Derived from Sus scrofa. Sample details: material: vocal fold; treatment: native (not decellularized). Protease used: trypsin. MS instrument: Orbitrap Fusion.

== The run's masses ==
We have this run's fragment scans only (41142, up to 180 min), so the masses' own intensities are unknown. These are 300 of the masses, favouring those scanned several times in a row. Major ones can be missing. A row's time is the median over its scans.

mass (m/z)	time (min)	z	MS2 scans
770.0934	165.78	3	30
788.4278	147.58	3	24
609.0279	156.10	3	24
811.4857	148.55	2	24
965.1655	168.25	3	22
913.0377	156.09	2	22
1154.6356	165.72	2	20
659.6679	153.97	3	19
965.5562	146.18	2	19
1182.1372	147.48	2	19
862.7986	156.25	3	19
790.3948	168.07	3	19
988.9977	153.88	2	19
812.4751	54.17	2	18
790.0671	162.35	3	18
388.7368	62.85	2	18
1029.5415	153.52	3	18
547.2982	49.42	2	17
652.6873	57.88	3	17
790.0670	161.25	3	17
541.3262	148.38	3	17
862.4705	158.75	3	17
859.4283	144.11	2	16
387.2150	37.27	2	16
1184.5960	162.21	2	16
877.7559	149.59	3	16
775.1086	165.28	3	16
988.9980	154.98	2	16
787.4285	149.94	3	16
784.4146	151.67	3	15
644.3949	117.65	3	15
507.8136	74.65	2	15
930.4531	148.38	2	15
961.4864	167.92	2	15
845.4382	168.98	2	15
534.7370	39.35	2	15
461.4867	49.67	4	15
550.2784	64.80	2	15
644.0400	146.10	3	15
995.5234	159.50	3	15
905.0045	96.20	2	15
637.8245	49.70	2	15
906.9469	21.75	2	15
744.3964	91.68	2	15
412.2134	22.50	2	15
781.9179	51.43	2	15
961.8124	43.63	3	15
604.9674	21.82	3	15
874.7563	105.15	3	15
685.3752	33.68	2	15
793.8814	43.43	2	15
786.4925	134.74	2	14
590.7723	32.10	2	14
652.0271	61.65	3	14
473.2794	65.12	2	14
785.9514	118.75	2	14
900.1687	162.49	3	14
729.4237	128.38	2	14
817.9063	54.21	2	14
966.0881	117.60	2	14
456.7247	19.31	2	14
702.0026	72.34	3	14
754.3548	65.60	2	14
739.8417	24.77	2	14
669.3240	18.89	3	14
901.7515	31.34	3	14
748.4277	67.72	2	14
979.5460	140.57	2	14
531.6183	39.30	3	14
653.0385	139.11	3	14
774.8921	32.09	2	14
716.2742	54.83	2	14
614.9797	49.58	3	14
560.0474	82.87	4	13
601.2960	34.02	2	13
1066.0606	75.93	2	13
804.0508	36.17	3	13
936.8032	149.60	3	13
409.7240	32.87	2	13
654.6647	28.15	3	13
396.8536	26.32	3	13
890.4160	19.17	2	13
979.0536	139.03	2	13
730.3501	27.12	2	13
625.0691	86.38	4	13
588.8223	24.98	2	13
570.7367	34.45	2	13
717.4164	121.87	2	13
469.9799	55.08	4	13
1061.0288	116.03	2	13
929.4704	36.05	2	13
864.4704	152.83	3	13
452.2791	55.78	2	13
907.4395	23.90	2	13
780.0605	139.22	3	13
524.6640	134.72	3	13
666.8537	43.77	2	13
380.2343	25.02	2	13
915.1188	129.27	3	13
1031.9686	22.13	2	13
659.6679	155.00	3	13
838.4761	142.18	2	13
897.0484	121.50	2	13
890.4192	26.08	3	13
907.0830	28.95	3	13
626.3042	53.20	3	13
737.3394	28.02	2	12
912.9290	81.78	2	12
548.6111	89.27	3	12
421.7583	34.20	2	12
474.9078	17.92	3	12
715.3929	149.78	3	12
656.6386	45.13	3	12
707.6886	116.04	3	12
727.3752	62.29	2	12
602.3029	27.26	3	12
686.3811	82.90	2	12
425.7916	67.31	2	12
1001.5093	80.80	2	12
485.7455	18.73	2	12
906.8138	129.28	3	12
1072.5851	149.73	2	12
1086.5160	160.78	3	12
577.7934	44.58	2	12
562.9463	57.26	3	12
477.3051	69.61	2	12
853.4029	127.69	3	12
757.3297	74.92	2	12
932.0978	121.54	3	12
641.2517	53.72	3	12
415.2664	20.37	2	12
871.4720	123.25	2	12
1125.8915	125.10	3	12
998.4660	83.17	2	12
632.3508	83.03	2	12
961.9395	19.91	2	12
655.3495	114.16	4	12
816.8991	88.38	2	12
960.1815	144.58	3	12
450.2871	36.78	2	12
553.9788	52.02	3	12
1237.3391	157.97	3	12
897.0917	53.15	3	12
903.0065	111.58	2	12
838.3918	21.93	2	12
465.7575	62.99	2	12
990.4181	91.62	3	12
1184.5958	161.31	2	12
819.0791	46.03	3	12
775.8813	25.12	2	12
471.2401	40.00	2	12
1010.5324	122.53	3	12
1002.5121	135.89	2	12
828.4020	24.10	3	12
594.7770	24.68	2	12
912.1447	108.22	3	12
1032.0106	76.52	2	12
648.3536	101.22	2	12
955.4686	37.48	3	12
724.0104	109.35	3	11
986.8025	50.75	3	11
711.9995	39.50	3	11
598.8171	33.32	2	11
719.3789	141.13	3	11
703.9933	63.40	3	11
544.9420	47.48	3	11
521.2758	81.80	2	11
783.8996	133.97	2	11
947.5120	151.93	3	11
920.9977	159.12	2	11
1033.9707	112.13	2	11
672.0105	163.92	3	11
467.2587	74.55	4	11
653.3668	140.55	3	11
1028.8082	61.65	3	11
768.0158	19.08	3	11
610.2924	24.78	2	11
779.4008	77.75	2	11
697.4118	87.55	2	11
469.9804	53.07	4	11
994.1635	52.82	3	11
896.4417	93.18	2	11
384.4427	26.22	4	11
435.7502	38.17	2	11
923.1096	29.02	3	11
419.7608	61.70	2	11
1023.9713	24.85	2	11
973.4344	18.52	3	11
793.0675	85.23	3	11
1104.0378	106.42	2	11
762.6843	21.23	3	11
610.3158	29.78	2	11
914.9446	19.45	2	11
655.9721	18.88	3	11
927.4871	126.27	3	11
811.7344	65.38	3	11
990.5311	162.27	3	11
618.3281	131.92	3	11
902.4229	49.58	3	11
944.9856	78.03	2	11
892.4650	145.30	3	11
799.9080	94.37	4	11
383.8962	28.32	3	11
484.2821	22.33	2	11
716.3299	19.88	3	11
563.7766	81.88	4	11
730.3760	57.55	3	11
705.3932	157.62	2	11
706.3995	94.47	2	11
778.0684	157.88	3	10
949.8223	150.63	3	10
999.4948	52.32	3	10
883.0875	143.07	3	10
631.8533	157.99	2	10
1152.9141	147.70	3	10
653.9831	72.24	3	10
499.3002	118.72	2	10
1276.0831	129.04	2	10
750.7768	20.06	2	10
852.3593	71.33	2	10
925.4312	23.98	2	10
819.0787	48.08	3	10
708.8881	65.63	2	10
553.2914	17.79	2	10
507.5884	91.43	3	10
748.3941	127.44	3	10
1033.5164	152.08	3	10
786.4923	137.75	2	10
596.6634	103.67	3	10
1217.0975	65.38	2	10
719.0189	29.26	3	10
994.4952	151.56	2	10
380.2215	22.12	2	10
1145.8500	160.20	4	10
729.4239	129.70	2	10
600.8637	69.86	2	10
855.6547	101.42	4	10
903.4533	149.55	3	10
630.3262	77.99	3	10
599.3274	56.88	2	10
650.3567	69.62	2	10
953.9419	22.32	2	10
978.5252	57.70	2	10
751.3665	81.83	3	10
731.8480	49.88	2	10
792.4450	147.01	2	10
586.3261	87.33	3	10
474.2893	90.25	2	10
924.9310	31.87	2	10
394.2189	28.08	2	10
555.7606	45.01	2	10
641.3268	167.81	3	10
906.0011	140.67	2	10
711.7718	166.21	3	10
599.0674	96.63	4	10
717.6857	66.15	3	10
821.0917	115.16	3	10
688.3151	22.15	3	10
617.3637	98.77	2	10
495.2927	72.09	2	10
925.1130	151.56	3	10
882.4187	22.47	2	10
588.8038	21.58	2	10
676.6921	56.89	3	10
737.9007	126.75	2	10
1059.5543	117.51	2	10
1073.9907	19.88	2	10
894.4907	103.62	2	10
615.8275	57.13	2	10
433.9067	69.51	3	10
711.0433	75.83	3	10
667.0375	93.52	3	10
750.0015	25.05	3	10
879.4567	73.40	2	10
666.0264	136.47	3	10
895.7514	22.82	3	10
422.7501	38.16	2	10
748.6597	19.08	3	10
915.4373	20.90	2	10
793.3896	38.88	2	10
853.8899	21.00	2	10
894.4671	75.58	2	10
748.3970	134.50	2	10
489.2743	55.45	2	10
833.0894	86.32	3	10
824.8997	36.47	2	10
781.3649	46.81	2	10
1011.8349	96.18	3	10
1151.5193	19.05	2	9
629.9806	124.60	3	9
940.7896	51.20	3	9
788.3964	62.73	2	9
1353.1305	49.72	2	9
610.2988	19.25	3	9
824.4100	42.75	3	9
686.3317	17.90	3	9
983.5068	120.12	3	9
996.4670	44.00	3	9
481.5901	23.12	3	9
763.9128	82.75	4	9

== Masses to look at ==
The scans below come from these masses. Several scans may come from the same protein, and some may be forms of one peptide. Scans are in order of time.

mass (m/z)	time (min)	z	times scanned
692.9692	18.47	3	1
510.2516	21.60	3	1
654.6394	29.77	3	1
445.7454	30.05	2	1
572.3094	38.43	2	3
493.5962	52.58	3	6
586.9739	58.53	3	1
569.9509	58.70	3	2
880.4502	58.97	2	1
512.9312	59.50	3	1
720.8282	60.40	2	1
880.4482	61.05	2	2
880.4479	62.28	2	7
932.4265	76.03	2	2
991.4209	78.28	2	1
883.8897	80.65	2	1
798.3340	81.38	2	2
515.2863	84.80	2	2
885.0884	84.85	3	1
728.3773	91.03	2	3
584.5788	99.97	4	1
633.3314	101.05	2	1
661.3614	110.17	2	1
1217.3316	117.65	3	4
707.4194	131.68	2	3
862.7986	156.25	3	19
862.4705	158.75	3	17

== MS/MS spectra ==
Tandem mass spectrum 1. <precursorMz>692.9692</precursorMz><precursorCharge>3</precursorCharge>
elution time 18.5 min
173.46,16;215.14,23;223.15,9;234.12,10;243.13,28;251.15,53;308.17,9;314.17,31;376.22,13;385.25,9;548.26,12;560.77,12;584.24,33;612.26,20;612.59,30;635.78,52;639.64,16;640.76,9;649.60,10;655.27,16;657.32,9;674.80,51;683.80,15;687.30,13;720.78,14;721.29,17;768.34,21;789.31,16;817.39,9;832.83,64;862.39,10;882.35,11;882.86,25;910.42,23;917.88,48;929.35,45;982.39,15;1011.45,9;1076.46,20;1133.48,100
Sequence: LEAVSHASDTHC[+58.0055]GYGDSAAK
How sure: 0.99
Alternative assignments: none
Source protein: Adenylyl cyclase-associated protein (A0A480VUQ3)
Ion assignments:
* 832.83 = y16 2+
* 917.88 = y18 2+
* 929.35 = y9
* 584.24 = y11 2+
* 314.17 = b3
* 612.59 = y18 3+ isotope
* 243.13 = b2
* 215.14 = a2
* 910.42 = b9
* 768.34 = y8
* 612.26 = y18 3+
* 721.29 = y14 2+ isotope
* 789.31 = y15 2+
* 655.27 = b12 2+
* 982.39 = y19 2+
* 720.78 = y14 2+
* 376.22 = y4
* 687.30 = parent-NH3 3+
* 548.26 = y6
* 882.35 = y17 2+
* 1011.45 = b10

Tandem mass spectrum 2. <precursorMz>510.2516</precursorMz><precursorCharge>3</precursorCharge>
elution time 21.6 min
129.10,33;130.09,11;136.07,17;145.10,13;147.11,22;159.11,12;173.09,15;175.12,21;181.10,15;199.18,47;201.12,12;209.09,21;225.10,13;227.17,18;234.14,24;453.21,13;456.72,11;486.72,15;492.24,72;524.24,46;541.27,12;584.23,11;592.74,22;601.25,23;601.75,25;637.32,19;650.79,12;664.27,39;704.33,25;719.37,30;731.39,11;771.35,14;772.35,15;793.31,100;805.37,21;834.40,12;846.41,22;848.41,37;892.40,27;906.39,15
Sequence: SHDLAISTYQEHK
How sure: 0.99
Alternative assignments: none
Source protein: Leukotriene A(4) hydrolase (AmpT, E0D7H7)
Ion assignments:
* 524.24 = b5
* 129.10 = y1-H2O
* 892.40 = y7
* 704.33 = y5
* 147.11 = y1
* 805.37 = y6
* 637.32 = b6
* 136.07 = Y immonium
* 225.10 = b2
* 453.21 = b4
* 541.27 = y4
* 130.09 = y1-NH3

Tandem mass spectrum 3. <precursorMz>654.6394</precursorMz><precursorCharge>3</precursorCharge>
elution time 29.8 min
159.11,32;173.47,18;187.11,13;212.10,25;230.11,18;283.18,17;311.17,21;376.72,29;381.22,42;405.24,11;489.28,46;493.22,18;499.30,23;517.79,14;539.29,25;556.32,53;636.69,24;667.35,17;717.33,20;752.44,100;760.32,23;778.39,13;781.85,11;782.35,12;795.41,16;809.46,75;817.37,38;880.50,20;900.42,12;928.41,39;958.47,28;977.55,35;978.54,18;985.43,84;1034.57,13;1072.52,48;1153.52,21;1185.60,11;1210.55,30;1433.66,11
Sequence: AASVAESC[+58.0055]INYQQGTPHK
How sure: 0.99
Alternative assignments: none
Source protein: Latexin (LXN, A0A8D1I9F1)
Ion assignments:
* 1072.52 = y9
* 381.22 = y3
* 817.37 = y14 2+
* 958.47 = y8
* 212.10 = b3-H2O
* 539.29 = y5
* 311.17 = b4-H2O
* 717.33 = y12 2+
* 230.11 = b3
* 667.35 = y6
* 795.41 = y7
* 778.39 = y7-NH3
* 782.35 = y13 2+ isotope
* 1185.60 = y10
* 781.85 = y13 2+
* 1433.66 = y12
Likely also present: SGDRGETGPAGPAGPVGPVGAR/3 at m/z 654.66, with y5 499.30, y6 556.32, y8 752.44, b8 760.32, y9 809.46, y10 880.50, b10 928.41, y11 977.55, b11 985.43, y12 1034.57, b13 1153.52, b14 1210.55

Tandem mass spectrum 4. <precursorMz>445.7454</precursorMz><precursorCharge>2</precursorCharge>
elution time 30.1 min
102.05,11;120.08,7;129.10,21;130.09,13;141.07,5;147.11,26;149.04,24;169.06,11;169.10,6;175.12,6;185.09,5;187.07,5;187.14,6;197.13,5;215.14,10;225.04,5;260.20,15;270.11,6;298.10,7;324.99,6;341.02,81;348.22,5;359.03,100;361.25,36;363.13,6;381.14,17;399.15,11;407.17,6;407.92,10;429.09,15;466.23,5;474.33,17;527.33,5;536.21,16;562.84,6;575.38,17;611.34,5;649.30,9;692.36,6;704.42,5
Sequence: EGETLTLK
How sure: 0.99
Alternative assignments: none
Source protein: Myomesin 2 (MYOM2, A0A8D1E6J6)
Ion assignments:
* 361.25 = y3
* 147.11 = y1
* 129.10 = y1-H2O
* 575.38 = y5
* 474.33 = y4
* 260.20 = y2
* 130.09 = y1-NH3
* 169.06 = b2-H2O
* 399.15 = b4-H2O
* 102.05 = a1
* 298.10 = b3-H2O
* 187.07 = b2
* 704.42 = y6

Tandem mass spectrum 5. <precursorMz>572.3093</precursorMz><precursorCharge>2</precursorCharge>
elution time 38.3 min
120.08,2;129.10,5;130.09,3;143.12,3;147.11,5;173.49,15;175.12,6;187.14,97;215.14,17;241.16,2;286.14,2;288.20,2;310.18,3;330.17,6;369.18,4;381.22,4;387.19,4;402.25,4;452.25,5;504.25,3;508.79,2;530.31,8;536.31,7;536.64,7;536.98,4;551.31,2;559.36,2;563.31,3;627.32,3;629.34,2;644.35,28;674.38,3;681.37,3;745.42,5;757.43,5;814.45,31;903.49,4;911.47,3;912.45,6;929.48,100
Sequence: TIDGLNQNLR
How sure: 0.99
Alternative assignments: none
Source protein: NADP-dependent oxidoreductase domain-containing protein (A0A4X1T4F9)
Ion assignments:
* 929.48 = y8
* 187.14 = a2
* 814.45 = y7
* 644.35 = y5
* 215.14 = b2
* 530.31 = y4
* 175.12 = y1
* 912.45 = y8-NH3
* 330.17 = b3
* 757.43 = y6
* 387.19 = b4
* 369.18 = b4-H2O
* 402.25 = y3
* 911.47 = y8-H2O
* 627.32 = y5-NH3
* 286.14 = internal IDG
* 288.20 = y2

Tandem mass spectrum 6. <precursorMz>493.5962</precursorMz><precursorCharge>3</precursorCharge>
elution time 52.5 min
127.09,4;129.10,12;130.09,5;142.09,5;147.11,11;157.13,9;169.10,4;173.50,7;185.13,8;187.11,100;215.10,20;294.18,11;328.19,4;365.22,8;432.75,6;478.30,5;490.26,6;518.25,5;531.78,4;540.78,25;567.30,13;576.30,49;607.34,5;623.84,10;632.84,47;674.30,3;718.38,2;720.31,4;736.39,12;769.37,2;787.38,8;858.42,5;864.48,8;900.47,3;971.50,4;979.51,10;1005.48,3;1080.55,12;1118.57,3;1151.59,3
Sequence: DVIATDKEEIAFK
How sure: 0.99
Alternative assignments: none
Source protein: Malate dehydrogenase, cytoplasmic (MDH1, P11708)
Ion assignments:
* 187.11 = a2
* 576.30 = y10 2+
* 632.84 = y11 2+
* 540.78 = y9 2+
* 215.10 = b2
* 567.30 = y10-H2O 2+
* 1080.55 = y9
* 736.39 = y6
* 129.10 = y1-H2O
* 294.18 = y2
* 147.11 = y1
* 623.84 = y11-H2O 2+
* 979.51 = y8
* 157.13 = internal IA-CO
* 365.22 = y3
* 864.48 = y7
* 185.13 = internal IA
* 432.75 = y7 2+
* 490.26 = y8 2+
* 607.34 = y5
* 130.09 = y1-NH3
* 478.30 = y4
* 531.78 = y9-H2O 2+
* 328.19 = b3
* 1151.59 = y10
* 718.38 = y6-H2O

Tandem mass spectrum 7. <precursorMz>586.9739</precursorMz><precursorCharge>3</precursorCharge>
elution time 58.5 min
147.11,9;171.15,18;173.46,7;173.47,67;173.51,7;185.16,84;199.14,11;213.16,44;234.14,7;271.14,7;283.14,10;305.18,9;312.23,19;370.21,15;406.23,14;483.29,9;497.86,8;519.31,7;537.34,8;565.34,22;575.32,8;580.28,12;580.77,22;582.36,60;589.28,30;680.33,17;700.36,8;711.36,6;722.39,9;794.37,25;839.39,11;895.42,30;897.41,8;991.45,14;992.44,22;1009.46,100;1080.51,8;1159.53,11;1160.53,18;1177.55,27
Sequence: VIVVGNPANTNC[+58.0055]LTASK
How sure: 0.99
Alternative assignments: none
Source protein: Malate dehydrogenase, cytoplasmic (MDH1, P11708)
Ion assignments:
* 1009.46 = y9
* 185.16 = a2
* 582.36 = b6
* 213.16 = b2
* 895.42 = y8
* 589.28 = y11 2+
* 1177.55 = y11
* 794.37 = y7
* 580.77 = y11-NH3 2+
* 565.34 = b6-NH3
* 992.44 = y9-NH3
* 312.23 = b3
* 1160.53 = y11-NH3
* 171.15 = internal VV-CO
* 680.33 = y6
* 370.21 = internal VVGN
* 991.45 = y9-H2O
* 406.23 = y4
* 580.28 = y11-H2O 2+
* 199.14 = internal VV
* 1159.53 = y11-H2O
* 283.14 = internal NPA
* 305.18 = y3
* 147.11 = y1
* 234.14 = y2
* 519.31 = y5
* 271.14 = internal VGN

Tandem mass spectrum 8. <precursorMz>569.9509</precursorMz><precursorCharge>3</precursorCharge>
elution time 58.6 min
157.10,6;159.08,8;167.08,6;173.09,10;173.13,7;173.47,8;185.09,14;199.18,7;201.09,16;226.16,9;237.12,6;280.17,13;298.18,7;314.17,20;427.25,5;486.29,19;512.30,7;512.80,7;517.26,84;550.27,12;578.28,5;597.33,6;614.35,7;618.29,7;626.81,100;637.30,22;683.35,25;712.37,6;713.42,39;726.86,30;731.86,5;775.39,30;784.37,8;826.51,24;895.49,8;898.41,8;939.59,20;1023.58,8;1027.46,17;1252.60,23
Sequence: SAPSIPKENFSC[+58.0055]LTR
How sure: 0.99
Alternative assignments: none
Source protein: Malate dehydrogenase, cytoplasmic (MDH1, P11708)
Ion assignments:
* 626.81 = y10 2+
* 517.26 = y13 3+
* 775.39 = y13 2+
* 726.86 = y12 2+
* 683.35 = y11 2+
* 1252.60 = y10
* 637.30 = y5
* 1027.46 = y8
* 185.09 = internal PS
* 280.17 = internal PSI-H2O
* 550.27 = y4
* 226.16 = internal PK
* 898.41 = y7
* 159.08 = b2
* 784.37 = y6
* 618.29 = y10-NH3 2+
* 298.18 = internal PSI
* 167.08 = internal PS-H2O
* 157.10 = internal PS-CO
* 578.28 = y9 2+

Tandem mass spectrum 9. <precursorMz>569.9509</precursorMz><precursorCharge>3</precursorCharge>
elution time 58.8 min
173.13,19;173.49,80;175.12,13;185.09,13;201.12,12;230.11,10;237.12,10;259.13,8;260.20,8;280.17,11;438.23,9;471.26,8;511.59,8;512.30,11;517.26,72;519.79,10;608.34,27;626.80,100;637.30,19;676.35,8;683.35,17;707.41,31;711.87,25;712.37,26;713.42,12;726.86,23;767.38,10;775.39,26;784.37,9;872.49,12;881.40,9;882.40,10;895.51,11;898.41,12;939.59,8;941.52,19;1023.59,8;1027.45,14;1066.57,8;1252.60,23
The same precursor as scan 8 and at about the same time. Shared peaks include that scan's y7, y8, y10, y10 2+, y11 2+, y12 2+, y13 2+ and y13 3+.
Sequence: SAPSIPKENFSC[+58.0055]LTR
How sure: 0.99
Alternative assignments: none
Source protein: Malate dehydrogenase, cytoplasmic (MDH1, P11708)
Ion assignments:
* 626.80 = y10 2+
* 517.26 = y13 3+
* 775.39 = y13 2+
* 1252.60 = y10
* 726.86 = y12 2+
* 637.30 = y5
* 683.35 = y11 2+
* 1027.45 = y8
* 175.12 = y1
* 898.41 = y7
* 784.37 = y6
* 438.23 = b5-H2O

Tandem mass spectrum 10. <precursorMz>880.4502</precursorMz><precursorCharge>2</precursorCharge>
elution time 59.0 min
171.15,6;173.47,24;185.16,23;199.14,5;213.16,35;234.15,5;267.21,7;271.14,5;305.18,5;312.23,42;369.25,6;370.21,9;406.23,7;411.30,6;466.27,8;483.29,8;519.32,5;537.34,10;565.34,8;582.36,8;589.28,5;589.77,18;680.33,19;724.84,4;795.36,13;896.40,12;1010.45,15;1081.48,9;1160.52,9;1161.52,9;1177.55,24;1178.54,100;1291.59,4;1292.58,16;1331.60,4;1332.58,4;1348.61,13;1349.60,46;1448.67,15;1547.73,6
Compared with scan 7, the neutral mass is about 0.99 Da heavier. Recurring here: scan 7's b2, b3, b6, y2, y3, y4, y5 and y6. Moved by the same mass, divided by the ion's charge: that scan's y7 to 795.36, y8 to 896.40, y9 to 1010.45, y11 to 1178.54, y11 2+ to 589.77.
Sequence: VIVVGNPANTN[+0.9840]C[+58.0055]LTASK
How sure: 0.99
Alternative assignments: none
Source protein: Malate dehydrogenase, cytoplasmic (MDH1, P11708)
Ion assignments:
* 1178.54 = y11
* 1349.60 = y13
* 312.23 = b3
* 213.16 = b2
* 185.16 = a2
* 680.33 = y6
* 589.77 = y11 2+
* 1292.58 = y12
* 1010.45 = y9
* 1448.67 = y14
* 795.36 = y7
* 896.40 = y8
* 1161.52 = y11-NH3
* 370.21 = internal VVGN
* 1081.48 = y10
* 1160.52 = y11-H2O
* 582.36 = b6
* 565.34 = b6-NH3
* 406.23 = y4
* 369.25 = internal IVVG
* 171.15 = internal VV-CO
* 1547.73 = y15
* 411.30 = b4
* 234.15 = y2
* 271.14 = internal VGN
* 519.32 = y5
* 199.14 = internal VV
* 305.18 = y3
* 1332.58 = y13-NH3
* 1331.60 = y13-H2O
* 724.84 = y14 2+

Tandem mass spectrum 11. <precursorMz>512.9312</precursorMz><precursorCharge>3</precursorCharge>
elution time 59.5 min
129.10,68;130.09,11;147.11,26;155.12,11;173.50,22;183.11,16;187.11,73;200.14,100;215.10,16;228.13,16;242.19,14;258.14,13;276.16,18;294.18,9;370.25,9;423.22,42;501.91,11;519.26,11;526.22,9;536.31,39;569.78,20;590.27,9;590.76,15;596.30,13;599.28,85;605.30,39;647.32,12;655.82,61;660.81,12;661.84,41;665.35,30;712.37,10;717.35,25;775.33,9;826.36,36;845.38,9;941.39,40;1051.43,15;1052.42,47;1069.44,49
Sequence: unidentified

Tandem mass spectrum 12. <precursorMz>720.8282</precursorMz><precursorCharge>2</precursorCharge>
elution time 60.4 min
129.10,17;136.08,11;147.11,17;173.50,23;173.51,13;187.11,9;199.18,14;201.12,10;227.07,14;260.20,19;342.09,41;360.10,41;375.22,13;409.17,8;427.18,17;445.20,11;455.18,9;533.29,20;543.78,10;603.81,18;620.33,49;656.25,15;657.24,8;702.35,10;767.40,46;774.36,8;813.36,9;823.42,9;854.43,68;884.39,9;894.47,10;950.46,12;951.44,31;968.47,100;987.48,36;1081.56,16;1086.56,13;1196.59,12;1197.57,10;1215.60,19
Sequence: EDDLNSFSSADLK
How sure: 0.99
Alternative assignments: none
Source protein: Leukotriene A(4) hydrolase (AmpT, E0D7H7)
Ion assignments:
* 968.47 = y9
* 854.43 = y8
* 620.33 = y6
* 767.40 = y7
* 342.09 = b3-H2O
* 360.10 = b3
* 951.44 = y9-NH3
* 533.29 = y5
* 260.20 = y2
* 129.10 = y1-H2O
* 147.11 = y1
* 1081.56 = y10
* 656.25 = b6-H2O
* 227.07 = b2-H2O
* 375.22 = y3
* 950.46 = y9-H2O
* 1196.59 = y11
* 455.18 = b4-H2O
* 657.24 = b6-NH3
* 409.17 = internal SFSS

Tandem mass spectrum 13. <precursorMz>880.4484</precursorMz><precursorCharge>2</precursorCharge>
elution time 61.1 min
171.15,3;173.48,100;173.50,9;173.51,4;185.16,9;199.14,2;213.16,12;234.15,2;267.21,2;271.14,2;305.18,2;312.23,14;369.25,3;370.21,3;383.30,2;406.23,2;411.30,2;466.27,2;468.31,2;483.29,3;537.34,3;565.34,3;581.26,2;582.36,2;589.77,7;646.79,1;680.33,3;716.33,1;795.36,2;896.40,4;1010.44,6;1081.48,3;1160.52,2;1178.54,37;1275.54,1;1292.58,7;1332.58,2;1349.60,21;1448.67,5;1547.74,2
Same precursor as scan 10, but 2 min later. Shared peaks include scan 10's y9, y10, y11, y11 2+, y12, y13, y14 and y15.
Sequence: VIVVGNPANTN[+0.9840]C[+58.0055]LTASK
How sure: 0.99
Alternative assignments: none
Source protein: Malate dehydrogenase, cytoplasmic (MDH1, P11708)
Ion assignments:
* 1178.54 = y11
* 1349.60 = y13
* 312.23 = b3
* 213.16 = b2
* 185.16 = a2
* 1292.58 = y12
* 589.77 = y11 2+
* 1010.44 = y9
* 1448.67 = y14
* 896.40 = y8
* 1081.48 = y10
* 370.21 = internal VVGN
* 369.25 = internal IVVG
* 680.33 = y6
* 565.34 = b6-NH3
* 171.15 = internal VV-CO
* 1160.52 = y11-H2O
* 1547.74 = y15
* 411.30 = b4
* 795.36 = y7
* 1332.58 = y13-NH3
* 199.14 = internal VV
* 468.31 = b5
* 305.18 = y3
* 271.14 = internal VGN
* 582.36 = b6
* 234.15 = y2
* 406.23 = y4
* 383.30 = a4
* 581.26 = y11-NH3 2+
* 646.79 = y12 2+
* 716.33 = y14-NH3 2+

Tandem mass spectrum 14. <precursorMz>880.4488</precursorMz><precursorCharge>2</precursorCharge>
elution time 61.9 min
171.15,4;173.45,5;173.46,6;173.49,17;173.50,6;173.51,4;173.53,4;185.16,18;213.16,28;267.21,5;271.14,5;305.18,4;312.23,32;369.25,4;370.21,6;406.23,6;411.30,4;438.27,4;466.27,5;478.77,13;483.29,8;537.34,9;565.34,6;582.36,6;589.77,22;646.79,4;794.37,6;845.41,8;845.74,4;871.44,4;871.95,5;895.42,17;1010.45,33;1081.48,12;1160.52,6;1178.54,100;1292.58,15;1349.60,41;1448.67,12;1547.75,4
Same precursor as scan 13. A modification may sit on another residue here, which would move the fragments between the two sites. Recurring here: that scan's y10, y11, y11 2+, y12, y12 2+, y13, y14 and y15.
Sequence: VIVVGNPAN[+0.9840]TNC[+58.0055]LTASK
How sure: 0.99
Alternative assignments: none
Source protein: Malate dehydrogenase, cytoplasmic (MDH1, P11708)
Ion assignments:
* 1178.54 = y11
* 1349.60 = y13
* 1010.45 = y9
* 312.23 = b3
* 213.16 = b2
* 589.77 = y11 2+
* 185.16 = a2
* 895.42 = y8
* 1292.58 = y12
* 1448.67 = y14
* 1081.48 = y10
* 582.36 = b6
* 1160.52 = y11-H2O
* 794.37 = y7
* 406.23 = y4
* 370.21 = internal VVGN
* 565.34 = b6-NH3
* 271.14 = internal VGN
* 1547.75 = y15
* 305.18 = y3
* 411.30 = b4
* 646.79 = y12 2+
* 871.44 = parent-H2O 2+
* 369.25 = internal IVVG

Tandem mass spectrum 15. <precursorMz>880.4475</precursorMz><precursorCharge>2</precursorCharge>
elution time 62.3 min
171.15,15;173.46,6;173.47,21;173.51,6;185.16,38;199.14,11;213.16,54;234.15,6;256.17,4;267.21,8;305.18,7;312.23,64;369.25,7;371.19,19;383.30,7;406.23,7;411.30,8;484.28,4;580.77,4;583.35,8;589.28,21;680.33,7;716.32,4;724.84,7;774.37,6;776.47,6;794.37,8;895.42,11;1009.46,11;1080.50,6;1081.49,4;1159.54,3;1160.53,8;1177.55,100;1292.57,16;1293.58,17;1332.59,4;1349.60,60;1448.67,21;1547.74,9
Same precursor as scan 13. A modification may sit on another residue here, which would move the fragments between the two sites. Shared peaks include that scan's y2, y3, y4, y6, y12, y13, y14 and y15.
Sequence: VIVVGN[+0.9840]PANTNC[+58.0055]LTASK
How sure: 0.99
Alternative assignments: none
Source protein: Malate dehydrogenase, cytoplasmic (MDH1, P11708)
Ion assignments:
* 1177.55 = y11
* 312.23 = b3
* 1349.60 = y13
* 213.16 = b2
* 185.16 = a2
* 1448.67 = y14
* 589.28 = y11 2+
* 371.19 = internal VVGN[+0.9840]
* 1293.58 = y12 isotope
* 1292.57 = y12
* 171.15 = internal VV-CO
* 1009.46 = y9
* 895.42 = y8
* 199.14 = internal VV
* 1547.74 = y15
* 1160.53 = y11-NH3
* 411.30 = b4
* 583.35 = b6
* 794.37 = y7
* 369.25 = internal IVVG
* 406.23 = y4
* 724.84 = y14 2+
* 305.18 = y3
* 680.33 = y6
* 383.30 = a4
* 234.15 = y2
* 774.37 = y15 2+
* 1080.50 = y10
* 256.17 = internal VVG
* 716.32 = y14-NH3 2+
* 580.77 = y11-NH3 2+
* 1159.54 = y11-H2O

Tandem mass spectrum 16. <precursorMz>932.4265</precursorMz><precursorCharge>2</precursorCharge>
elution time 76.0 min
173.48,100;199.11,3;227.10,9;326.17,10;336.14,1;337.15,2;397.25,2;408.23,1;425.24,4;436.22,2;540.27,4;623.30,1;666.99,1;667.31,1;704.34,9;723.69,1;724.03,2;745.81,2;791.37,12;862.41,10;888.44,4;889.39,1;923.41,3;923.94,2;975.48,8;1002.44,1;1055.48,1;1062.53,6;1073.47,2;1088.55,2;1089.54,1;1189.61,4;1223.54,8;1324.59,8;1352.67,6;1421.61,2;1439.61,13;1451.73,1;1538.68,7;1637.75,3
Sequence: PEVVDTC[+58.0055]SLASPASIC[+58.0055]R
How sure: 0.99
Alternative assignments: none
Source protein: Leukotriene A(4) hydrolase (AmpT, E0D7H7)
Ion assignments:
* 1439.61 = y13
* 791.37 = y7
* 862.41 = y8
* 326.17 = b3
* 227.10 = b2
* 704.34 = y6
* 1223.54 = y11
* 1324.59 = y12
* 975.48 = y9
* 1538.68 = y14
* 1062.53 = y10
* 540.27 = b5
* 425.24 = b4
* 1637.75 = y15
* 199.11 = a2
* 1421.61 = y13-H2O
* 397.25 = a4
* 1073.47 = b10
* 1002.44 = b9
* 1055.48 = b10-H2O
* 336.14 = y2
* 623.30 = b6-H2O

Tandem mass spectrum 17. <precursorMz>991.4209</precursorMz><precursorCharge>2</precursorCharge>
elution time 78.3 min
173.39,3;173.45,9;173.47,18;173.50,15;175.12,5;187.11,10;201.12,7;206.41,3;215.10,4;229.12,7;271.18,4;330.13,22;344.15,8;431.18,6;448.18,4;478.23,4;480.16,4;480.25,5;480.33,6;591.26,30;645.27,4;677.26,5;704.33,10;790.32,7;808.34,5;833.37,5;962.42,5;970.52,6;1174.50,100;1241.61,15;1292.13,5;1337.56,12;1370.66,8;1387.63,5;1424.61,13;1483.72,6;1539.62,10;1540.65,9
Sequence: DVDIDSYPDEELPC[+58.0055]SAR
How sure: 0.99
Alternative assignments: none
Source protein: Thrombospondin-4 (THBS4, A0A8D1EN72)
Ion assignments:
* 1174.50 = y10
* 591.26 = y5
* 330.13 = b3
* 1424.61 = y12
* 1337.56 = y11
* 1539.62 = y13
* 704.33 = y6
* 187.11 = a2
* 344.15 = internal DID
* 790.32 = b7-H2O
* 201.12 = internal DI-CO
* 229.12 = internal DI
* 431.18 = internal DIDS
* 808.34 = b7
* 833.37 = y7
* 962.42 = y8
* 175.12 = y1
* 645.27 = b6
* 215.10 = b2

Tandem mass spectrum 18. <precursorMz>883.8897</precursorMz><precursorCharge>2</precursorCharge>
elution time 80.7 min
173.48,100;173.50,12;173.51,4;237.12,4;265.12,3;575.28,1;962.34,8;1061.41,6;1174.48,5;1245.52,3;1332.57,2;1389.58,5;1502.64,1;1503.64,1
Sequence: TYLGSALVC[+58.0055]TC[+58.0055]YGGSR
How sure: 0.90
Alternative assignments: none
Source protein: Fibronectin (A0A8D1YVG8)
Ion assignments:
* 962.34 = y8
* 1061.41 = y9
* 1174.48 = y10
* 1389.58 = y13
* 237.12 = a2
* 265.12 = b2
* 1245.52 = y11
* 1332.57 = y12
* 1503.64 = y14 isotope
* 575.28 = b6-H2O
* 1502.64 = y14

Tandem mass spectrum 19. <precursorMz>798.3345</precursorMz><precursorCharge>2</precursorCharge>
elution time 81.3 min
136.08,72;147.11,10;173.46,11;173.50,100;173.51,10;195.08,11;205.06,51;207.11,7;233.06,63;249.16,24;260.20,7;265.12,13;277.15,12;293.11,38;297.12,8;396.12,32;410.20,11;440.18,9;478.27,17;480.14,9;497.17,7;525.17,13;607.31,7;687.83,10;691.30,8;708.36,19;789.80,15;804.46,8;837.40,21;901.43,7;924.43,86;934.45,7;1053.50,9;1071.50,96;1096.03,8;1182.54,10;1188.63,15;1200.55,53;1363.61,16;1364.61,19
Sequence: C[+58.0055]AYEFSETESMLK
How sure: 0.99
Alternative assignments: none
Source protein: Leukotriene A(4) hydrolase (AmpT, E0D7H7)
Ion assignments:
* 1071.50 = y9
* 924.43 = y8
* 136.08 = Y immonium
* 233.06 = b2
* 1200.55 = y10
* 205.06 = a2
* 293.11 = internal YE
* 396.12 = b3
* 837.40 = y7
* 708.36 = y6
* 1364.61 = y11 isotope
* 478.27 = y4
* 1363.61 = y11
* 525.17 = b4
* 265.12 = internal YE-CO
* 410.20 = y7-H2O 2+
* 1182.54 = y10-H2O
* 147.11 = y1
* 440.18 = internal YEF
* 1053.50 = y9-H2O
* 607.31 = y5
* 260.20 = y2
* 497.17 = a4

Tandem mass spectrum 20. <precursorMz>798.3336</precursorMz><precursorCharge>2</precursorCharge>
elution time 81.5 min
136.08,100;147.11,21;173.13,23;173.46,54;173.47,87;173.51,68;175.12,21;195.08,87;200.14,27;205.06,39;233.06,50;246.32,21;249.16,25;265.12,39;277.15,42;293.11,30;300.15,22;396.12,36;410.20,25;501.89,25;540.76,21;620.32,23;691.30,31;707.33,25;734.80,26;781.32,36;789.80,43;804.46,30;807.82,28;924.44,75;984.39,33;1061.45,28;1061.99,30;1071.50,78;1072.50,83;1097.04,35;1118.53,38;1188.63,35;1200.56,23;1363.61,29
The same precursor as scan 19 and at about the same time. Shared peaks include scan 19's b2, b3, y1, y8, y9, y10 and y11.
Sequence: C[+58.0055]AYEFSETESMLK
How sure: 0.90
Alternative assignments: none
Source protein: Leukotriene A(4) hydrolase (AmpT, E0D7H7)
Ion assignments:
* 136.08 = Y immonium
* 1072.50 = y9 isotope
* 1071.50 = y9
* 924.44 = y8
* 233.06 = b2
* 205.06 = a2
* 396.12 = b3
* 1363.61 = y11
* 410.20 = y7-H2O 2+
* 1200.56 = y10
* 147.11 = y1

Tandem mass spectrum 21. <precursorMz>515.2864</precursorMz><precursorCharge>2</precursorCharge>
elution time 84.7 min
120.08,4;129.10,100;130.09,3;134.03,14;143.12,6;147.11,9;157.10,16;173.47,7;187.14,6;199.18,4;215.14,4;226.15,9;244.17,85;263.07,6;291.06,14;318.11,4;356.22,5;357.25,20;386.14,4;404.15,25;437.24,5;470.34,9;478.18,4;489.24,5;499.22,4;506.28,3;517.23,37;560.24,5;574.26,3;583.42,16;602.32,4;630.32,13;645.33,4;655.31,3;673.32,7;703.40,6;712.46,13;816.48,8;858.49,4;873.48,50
Sequence: GVC[+58.0055]ELLIPK
How sure: 0.99
Alternative assignments: none
Source protein: Myomesin 2 (MYOM2, A0A8D1E6J6)
Ion assignments:
* 129.10 = a2
* 244.17 = y2
* 873.48 = y7
* 517.23 = internal C[+58.0055]ELL
* 404.15 = internal C[+58.0055]EL
* 357.25 = y3
* 157.10 = b2
* 583.42 = y5
* 291.06 = internal C[+58.0055]E
* 712.46 = y6
* 226.15 = y2-H2O
* 470.34 = y4
* 147.11 = y1
* 673.32 = b6
* 263.07 = internal C[+58.0055]E-CO
* 437.24 = y7 2+
* 560.24 = b5
* 356.22 = internal ELL
* 645.33 = a6
* 318.11 = b3
* 386.14 = internal C[+58.0055]EL-H2O
* 130.09 = y1-NH3
* 655.31 = b6-H2O
* 506.28 = parent-H2O 2+

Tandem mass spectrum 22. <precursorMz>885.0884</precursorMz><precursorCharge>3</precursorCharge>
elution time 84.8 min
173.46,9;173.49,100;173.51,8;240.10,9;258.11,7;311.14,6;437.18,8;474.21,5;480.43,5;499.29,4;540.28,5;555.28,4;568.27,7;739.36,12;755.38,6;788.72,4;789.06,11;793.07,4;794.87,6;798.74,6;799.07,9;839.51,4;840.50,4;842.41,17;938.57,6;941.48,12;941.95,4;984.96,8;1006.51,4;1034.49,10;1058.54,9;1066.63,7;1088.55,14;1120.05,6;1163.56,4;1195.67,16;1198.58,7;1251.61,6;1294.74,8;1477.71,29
Sequence: EQASGIVSFEQPEYFVSSGEHVAR
How sure: 0.90
Alternative assignments: none
Source protein: Integrin beta (ITGB4, A0A8D0UQH9)
Ion assignments:
* 1477.71 = y13
* 842.41 = y8
* 1088.55 = y10
* 941.48 = y9
* 739.36 = y13 2+
* 1034.49 = y18 2+
* 240.10 = b2-H2O
* 984.96 = y17 2+
* 1198.58 = y22 2+
* 258.11 = b2
* 568.27 = b6-H2O
* 311.14 = b3-H2O
* 794.87 = y14-NH3 2+
* 755.38 = y7
* 1251.61 = y11

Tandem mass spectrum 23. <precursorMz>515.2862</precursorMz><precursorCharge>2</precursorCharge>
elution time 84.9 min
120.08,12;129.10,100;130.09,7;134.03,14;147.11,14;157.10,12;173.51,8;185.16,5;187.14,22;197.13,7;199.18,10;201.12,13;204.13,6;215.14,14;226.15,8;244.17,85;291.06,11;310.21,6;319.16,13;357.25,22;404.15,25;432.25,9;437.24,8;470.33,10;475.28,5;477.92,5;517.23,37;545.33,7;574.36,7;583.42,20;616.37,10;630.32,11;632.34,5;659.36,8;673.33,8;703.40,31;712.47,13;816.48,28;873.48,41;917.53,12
The same precursor as scan 21 and at about the same time. Shared peaks include scan 21's y1, y2, y3, y4, y5, y6, y7 and y7 2+.
Sequence: GVC[+58.0055]ELLIPK
How sure: 0.99
Alternative assignments: none
Source protein: Myomesin 2 (MYOM2, A0A8D1E6J6)
Ion assignments:
* 129.10 = a2
* 244.17 = y2
* 873.48 = y7
* 517.23 = internal C[+58.0055]ELL
* 404.15 = internal C[+58.0055]EL
* 357.25 = y3
* 583.42 = y5
* 147.11 = y1
* 712.47 = y6
* 157.10 = b2
* 291.06 = internal C[+58.0055]E
* 470.33 = y4
* 437.24 = y7 2+
* 673.33 = b6
* 226.15 = y2-H2O
* 130.09 = y1-NH3

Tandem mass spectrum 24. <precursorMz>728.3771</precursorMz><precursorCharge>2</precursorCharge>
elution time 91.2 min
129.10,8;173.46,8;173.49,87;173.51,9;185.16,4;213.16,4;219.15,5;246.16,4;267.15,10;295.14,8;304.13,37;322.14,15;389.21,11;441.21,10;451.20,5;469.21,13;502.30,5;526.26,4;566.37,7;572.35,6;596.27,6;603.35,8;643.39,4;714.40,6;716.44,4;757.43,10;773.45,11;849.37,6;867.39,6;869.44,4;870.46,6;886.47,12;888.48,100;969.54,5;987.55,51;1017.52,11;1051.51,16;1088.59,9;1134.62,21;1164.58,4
Sequence: no reliable match

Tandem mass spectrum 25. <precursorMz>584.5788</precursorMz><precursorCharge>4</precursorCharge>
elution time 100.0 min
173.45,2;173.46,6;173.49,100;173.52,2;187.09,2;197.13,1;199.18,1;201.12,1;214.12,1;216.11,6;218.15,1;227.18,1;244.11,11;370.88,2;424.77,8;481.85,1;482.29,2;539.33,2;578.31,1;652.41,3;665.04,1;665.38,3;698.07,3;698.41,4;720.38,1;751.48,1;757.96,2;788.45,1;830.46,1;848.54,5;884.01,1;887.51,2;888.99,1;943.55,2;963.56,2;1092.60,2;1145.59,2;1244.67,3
Sequence: GWVNLNHPVLLEDPVLHAIAK
How sure: 0.99
Alternative assignments: none
Source protein: NADP-dependent oxidoreductase domain-containing protein (A0A4X1T4F9)
Ion assignments:
* 244.11 = b2
* 424.77 = y8 2+
* 216.11 = a2
* 848.54 = y8
* 698.41 = y19 3+ isotope
* 652.41 = y6
* 698.07 = y19 3+
* 963.56 = y9
* 539.33 = y5
* 1092.60 = y10
* 757.96 = y14 2+
* 482.29 = y9 2+
* 751.48 = y7
* 201.12 = y2-NH3
* 665.04 = y18 3+
* 218.15 = y2

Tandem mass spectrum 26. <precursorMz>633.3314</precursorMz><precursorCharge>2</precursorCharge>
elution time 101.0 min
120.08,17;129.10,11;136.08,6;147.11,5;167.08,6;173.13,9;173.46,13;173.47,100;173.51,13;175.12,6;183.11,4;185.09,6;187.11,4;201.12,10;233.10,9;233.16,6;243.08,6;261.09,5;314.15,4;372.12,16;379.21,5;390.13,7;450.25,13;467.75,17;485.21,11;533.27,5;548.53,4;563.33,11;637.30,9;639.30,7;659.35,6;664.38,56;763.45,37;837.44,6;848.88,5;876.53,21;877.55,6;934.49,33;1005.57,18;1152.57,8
Sequence: EMELVTLAGFR
How sure: 0.99
Alternative assignments: none
Source protein: Beta-hexosaminidase (A0A4X1TFU7)
Ion assignments:
* 664.38 = y6
* 763.45 = y7
* 876.53 = y8
* 1005.57 = y9
* 120.08 = F immonium
* 372.12 = b3-H2O
* 450.25 = y4
* 485.21 = b4-H2O
* 563.33 = y5
* 201.12 = internal VT
* 233.10 = a2
* 173.13 = internal VT-CO
* 390.13 = b3
* 175.12 = y1
* 243.08 = b2-H2O
* 261.09 = b2
* 379.21 = y3
* 183.11 = internal VT-H2O

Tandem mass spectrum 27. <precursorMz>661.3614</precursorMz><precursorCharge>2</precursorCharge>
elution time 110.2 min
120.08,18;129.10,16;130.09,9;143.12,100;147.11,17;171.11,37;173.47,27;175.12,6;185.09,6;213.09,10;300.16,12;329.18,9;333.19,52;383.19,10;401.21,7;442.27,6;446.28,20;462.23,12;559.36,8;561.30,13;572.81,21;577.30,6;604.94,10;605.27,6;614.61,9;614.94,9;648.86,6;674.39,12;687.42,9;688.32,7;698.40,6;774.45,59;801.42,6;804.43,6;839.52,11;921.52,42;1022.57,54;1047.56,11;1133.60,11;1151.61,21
Sequence: GLETFSQLIWK
How sure: 0.99
Alternative assignments: none
Source protein: Beta-hexosaminidase (A0A4X1TFU7)
Ion assignments:
* 143.12 = a2
* 774.45 = y6
* 1022.57 = y8
* 333.19 = y2
* 921.52 = y7
* 171.11 = b2
* 1151.61 = y9
* 446.28 = y3
* 120.08 = F immonium
* 147.11 = y1
* 129.10 = y1-H2O
* 300.16 = b3
* 1133.60 = y9-H2O
* 383.19 = b4-H2O
* 687.42 = y5
* 130.09 = y1-NH3
* 329.18 = internal SQL
* 559.36 = y4
* 401.21 = b4
* 442.27 = internal SQLI
Likely also present: LKELIELPPFEIVTGER/3 at m/z 661.71, with y1 175.12, y4 462.23, y5 561.30, y6 674.39, b7 839.52, y9 1047.56

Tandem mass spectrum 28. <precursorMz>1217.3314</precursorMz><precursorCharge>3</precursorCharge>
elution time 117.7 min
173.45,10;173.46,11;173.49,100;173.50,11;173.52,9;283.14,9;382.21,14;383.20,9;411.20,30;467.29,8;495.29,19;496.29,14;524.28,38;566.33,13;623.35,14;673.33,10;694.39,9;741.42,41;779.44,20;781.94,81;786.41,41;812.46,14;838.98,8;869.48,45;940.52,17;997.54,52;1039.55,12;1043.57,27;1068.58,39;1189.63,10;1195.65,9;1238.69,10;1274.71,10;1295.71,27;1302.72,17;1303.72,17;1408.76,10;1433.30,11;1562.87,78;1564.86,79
Sequence: unknown

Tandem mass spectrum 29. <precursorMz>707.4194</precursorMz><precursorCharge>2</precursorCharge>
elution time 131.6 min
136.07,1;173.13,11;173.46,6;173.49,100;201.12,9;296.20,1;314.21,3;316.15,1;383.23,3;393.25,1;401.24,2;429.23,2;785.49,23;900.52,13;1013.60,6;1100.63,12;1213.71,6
Sequence: SILSLDPLSLISR
How sure: 0.90
Alternative assignments: none
Source protein: Biotinidase (BTD, A0A4X1UTY8)
Ion assignments:
* 785.49 = y7
* 900.52 = y8
* 1100.63 = y10
* 173.13 = a2
* 201.12 = b2
* 1013.60 = y9
* 1213.71 = y11
* 383.23 = b4-H2O
* 314.21 = b3
* 429.23 = internal LSLD
* 401.24 = b4
* 296.20 = b3-H2O
* 393.25 = y7 2+
* 316.15 = internal SLD

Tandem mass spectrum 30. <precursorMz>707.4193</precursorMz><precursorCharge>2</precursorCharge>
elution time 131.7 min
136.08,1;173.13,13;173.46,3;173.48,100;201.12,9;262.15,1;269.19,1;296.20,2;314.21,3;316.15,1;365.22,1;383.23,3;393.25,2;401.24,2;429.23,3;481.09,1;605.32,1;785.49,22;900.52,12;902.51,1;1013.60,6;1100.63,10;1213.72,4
Same precursor as scan 29 and at about the same time. Recurring here: scan 29's b3, b4, y7, y7 2+, y8, y9, y10 and y11.
Sequence: SILSLDPLSLISR
How sure: 0.99
Alternative assignments: none
Source protein: Biotinidase (BTD, A0A4X1UTY8)
Ion assignments:
* 785.49 = y7
* 173.13 = a2
* 900.52 = y8
* 1100.63 = y10
* 201.12 = b2
* 1013.60 = y9
* 1213.72 = y11
* 383.23 = b4-H2O
* 429.23 = internal LSLD
* 314.21 = b3
* 296.20 = b3-H2O
* 393.25 = y7 2+
* 401.24 = b4
* 316.15 = internal SLD
* 262.15 = y2

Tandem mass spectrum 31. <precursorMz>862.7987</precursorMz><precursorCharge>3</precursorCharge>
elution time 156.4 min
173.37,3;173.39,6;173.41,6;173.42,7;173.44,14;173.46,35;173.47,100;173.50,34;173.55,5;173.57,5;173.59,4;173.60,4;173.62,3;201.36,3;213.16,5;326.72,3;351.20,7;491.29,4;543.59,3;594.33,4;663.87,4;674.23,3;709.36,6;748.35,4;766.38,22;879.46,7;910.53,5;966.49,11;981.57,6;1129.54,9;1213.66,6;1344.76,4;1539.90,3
Sequence: VLVTGAAGQIAYSLLYSIGN[+0.9840]GSVFGK
How sure: 0.90
Alternative assignments: none
Source protein: Malate dehydrogenase, cytoplasmic (MDH1, P11708)
Ion assignments:
* 766.38 = y8
* 966.49 = y10
* 1129.54 = y11
* 351.20 = y3
* 879.46 = y9
* 709.36 = y7
* 1213.66 = b13-H2O
* 981.57 = b11
* 910.53 = b10
* 213.16 = b2
* 594.33 = y6
* 1344.76 = b14
* 748.35 = y8-H2O

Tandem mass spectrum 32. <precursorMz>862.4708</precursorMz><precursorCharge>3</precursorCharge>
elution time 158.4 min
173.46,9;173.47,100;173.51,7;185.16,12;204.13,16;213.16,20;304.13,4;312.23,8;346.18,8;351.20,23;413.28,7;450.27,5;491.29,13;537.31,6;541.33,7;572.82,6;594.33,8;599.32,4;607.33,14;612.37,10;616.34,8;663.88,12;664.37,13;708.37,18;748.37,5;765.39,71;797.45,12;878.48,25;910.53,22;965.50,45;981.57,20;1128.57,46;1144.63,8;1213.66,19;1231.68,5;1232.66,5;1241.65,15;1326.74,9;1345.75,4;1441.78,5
Compared with scan 31, the neutral mass is about 0.98 Da lighter. Shared peaks include that scan's b2, b10, b11, y3 and y6. Shifted by that mass: scan 31's y7 to 708.37, y8 to 765.39, y9 to 878.48, y10 to 965.50, y11 to 1128.57.
Sequence: VLVTGAAGQIAYSLLYSIGNGSVFGK
How sure: 0.99
Alternative assignments: none
Source protein: Malate dehydrogenase, cytoplasmic (MDH1, P11708)
Ion assignments:
* 765.39 = y8
* 1128.57 = y11
* 965.50 = y10
* 878.48 = y9
* 351.20 = y3
* 910.53 = b10
* 213.16 = b2
* 981.57 = b11
* 1213.66 = b13-H2O
* 708.37 = y7
* 204.13 = y2
* 1241.65 = y12
* 797.45 = b9
* 185.16 = a2
* 612.37 = b7
* 1326.74 = b14-H2O
* 312.23 = b3
* 346.18 = y7-NH3 2+
* 1144.63 = b12
* 594.33 = y6
* 413.28 = b4
* 541.33 = b6
* 537.31 = y5
* 1231.68 = b13
* 450.27 = y4
* 748.37 = y8-NH3
* 1441.78 = y14

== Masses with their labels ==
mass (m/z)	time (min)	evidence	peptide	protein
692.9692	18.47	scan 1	LEAVSHASDTHC[+58.0055]GYGDSAAK	Adenylyl cyclase-associated protein (A0A480VUQ3)
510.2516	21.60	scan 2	SHDLAISTYQEHK	AmpT
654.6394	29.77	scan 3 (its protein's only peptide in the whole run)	AASVAESC[+58.0055]INYQQGTPHK	LXN (rests on one peptide)
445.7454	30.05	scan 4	EGETLTLK	MYOM2
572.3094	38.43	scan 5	TIDGLNQNLR	NADP-dependent oxidoreductase domain-containing protein (A0A4X1T4F9)
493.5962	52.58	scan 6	DVIATDKEEIAFK	MDH1
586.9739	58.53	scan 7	VIVVGNPANTNC[+58.0055]LTASK	MDH1
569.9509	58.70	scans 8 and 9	SAPSIPKENFSC[+58.0055]LTR	MDH1
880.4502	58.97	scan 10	VIVVGNPANTN[+0.9840]C[+58.0055]LTASK	MDH1
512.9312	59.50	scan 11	unassigned	-
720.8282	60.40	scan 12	EDDLNSFSSADLK	AmpT
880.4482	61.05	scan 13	VIVVGNPANTN[+0.9840]C[+58.0055]LTASK	MDH1
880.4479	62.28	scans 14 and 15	VIVVGN[+0.9840]PANTNC[+58.0055]LTASK	MDH1
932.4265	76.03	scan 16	PEVVDTC[+58.0055]SLASPASIC[+58.0055]R	AmpT
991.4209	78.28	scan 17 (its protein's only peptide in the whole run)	DVDIDSYPDEELPC[+58.0055]SAR	THBS4 (rests on one peptide)
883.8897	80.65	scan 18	TYLGSALVC[+58.0055]TC[+58.0055]YGGSR	Fibronectin (A0A8D1YVG8)
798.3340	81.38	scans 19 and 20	C[+58.0055]AYEFSETESMLK	AmpT
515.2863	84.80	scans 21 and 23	GVC[+58.0055]ELLIPK	MYOM2
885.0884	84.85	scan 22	EQASGIVSFEQPEYFVSSGEHVAR	ITGB4
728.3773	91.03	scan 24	unassigned	-
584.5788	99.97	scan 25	GWVNLNHPVLLEDPVLHAIAK	NADP-dependent oxidoreductase domain-containing protein (A0A4X1T4F9)
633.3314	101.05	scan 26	EMELVTLAGFR	Beta-hexosaminidase (A0A4X1TFU7)
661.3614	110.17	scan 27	GLETFSQLIWK	Beta-hexosaminidase (A0A4X1TFU7)
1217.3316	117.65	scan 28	unassigned	-
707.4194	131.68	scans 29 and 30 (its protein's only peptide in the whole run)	SILSLDPLSLISR	BTD (rests on one peptide)
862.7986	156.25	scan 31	VLVTGAAGQIAYSLLYSIGN[+0.9840]GSVFGK	MDH1
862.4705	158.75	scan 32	VLVTGAAGQIAYSLLYSIGNGSVFGK	MDH1

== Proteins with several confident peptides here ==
- Scans 2, 12, 16, 19 and 20: 4 peptides of Leukotriene A(4) hydrolase (AmpT, E0D7H7). These scans cover residues 2-18, 231-243, 481-493 and 581-593 of its 611 residues.
- Scans 4, 21 and 23: 2 peptides of Myomesin 2 (MYOM2, A0A8D1E6J6). These scans cover residues 313-320 and 1203-1211 of its 1484 residues.
- Scans 5 and 25: 2 peptides of NADP-dependent oxidoreductase domain-containing protein (A0A4X1T4F9). These scans cover residues 225-245 and 294-303 of its 318 residues.
- Scans 6, 7, 8, 9, 10, 13, 14, 15, 31 and 32: 4 peptides of Malate dehydrogenase, cytoplasmic (MDH1, P11708). These scans cover residues 7-32, 67-79 and 126-157 of its 334 residues.
- Scans 26 and 27: 2 peptides of Beta-hexosaminidase (A0A4X1TFU7). These scans cover residues 154-164 and 419-429 of its 547 residues.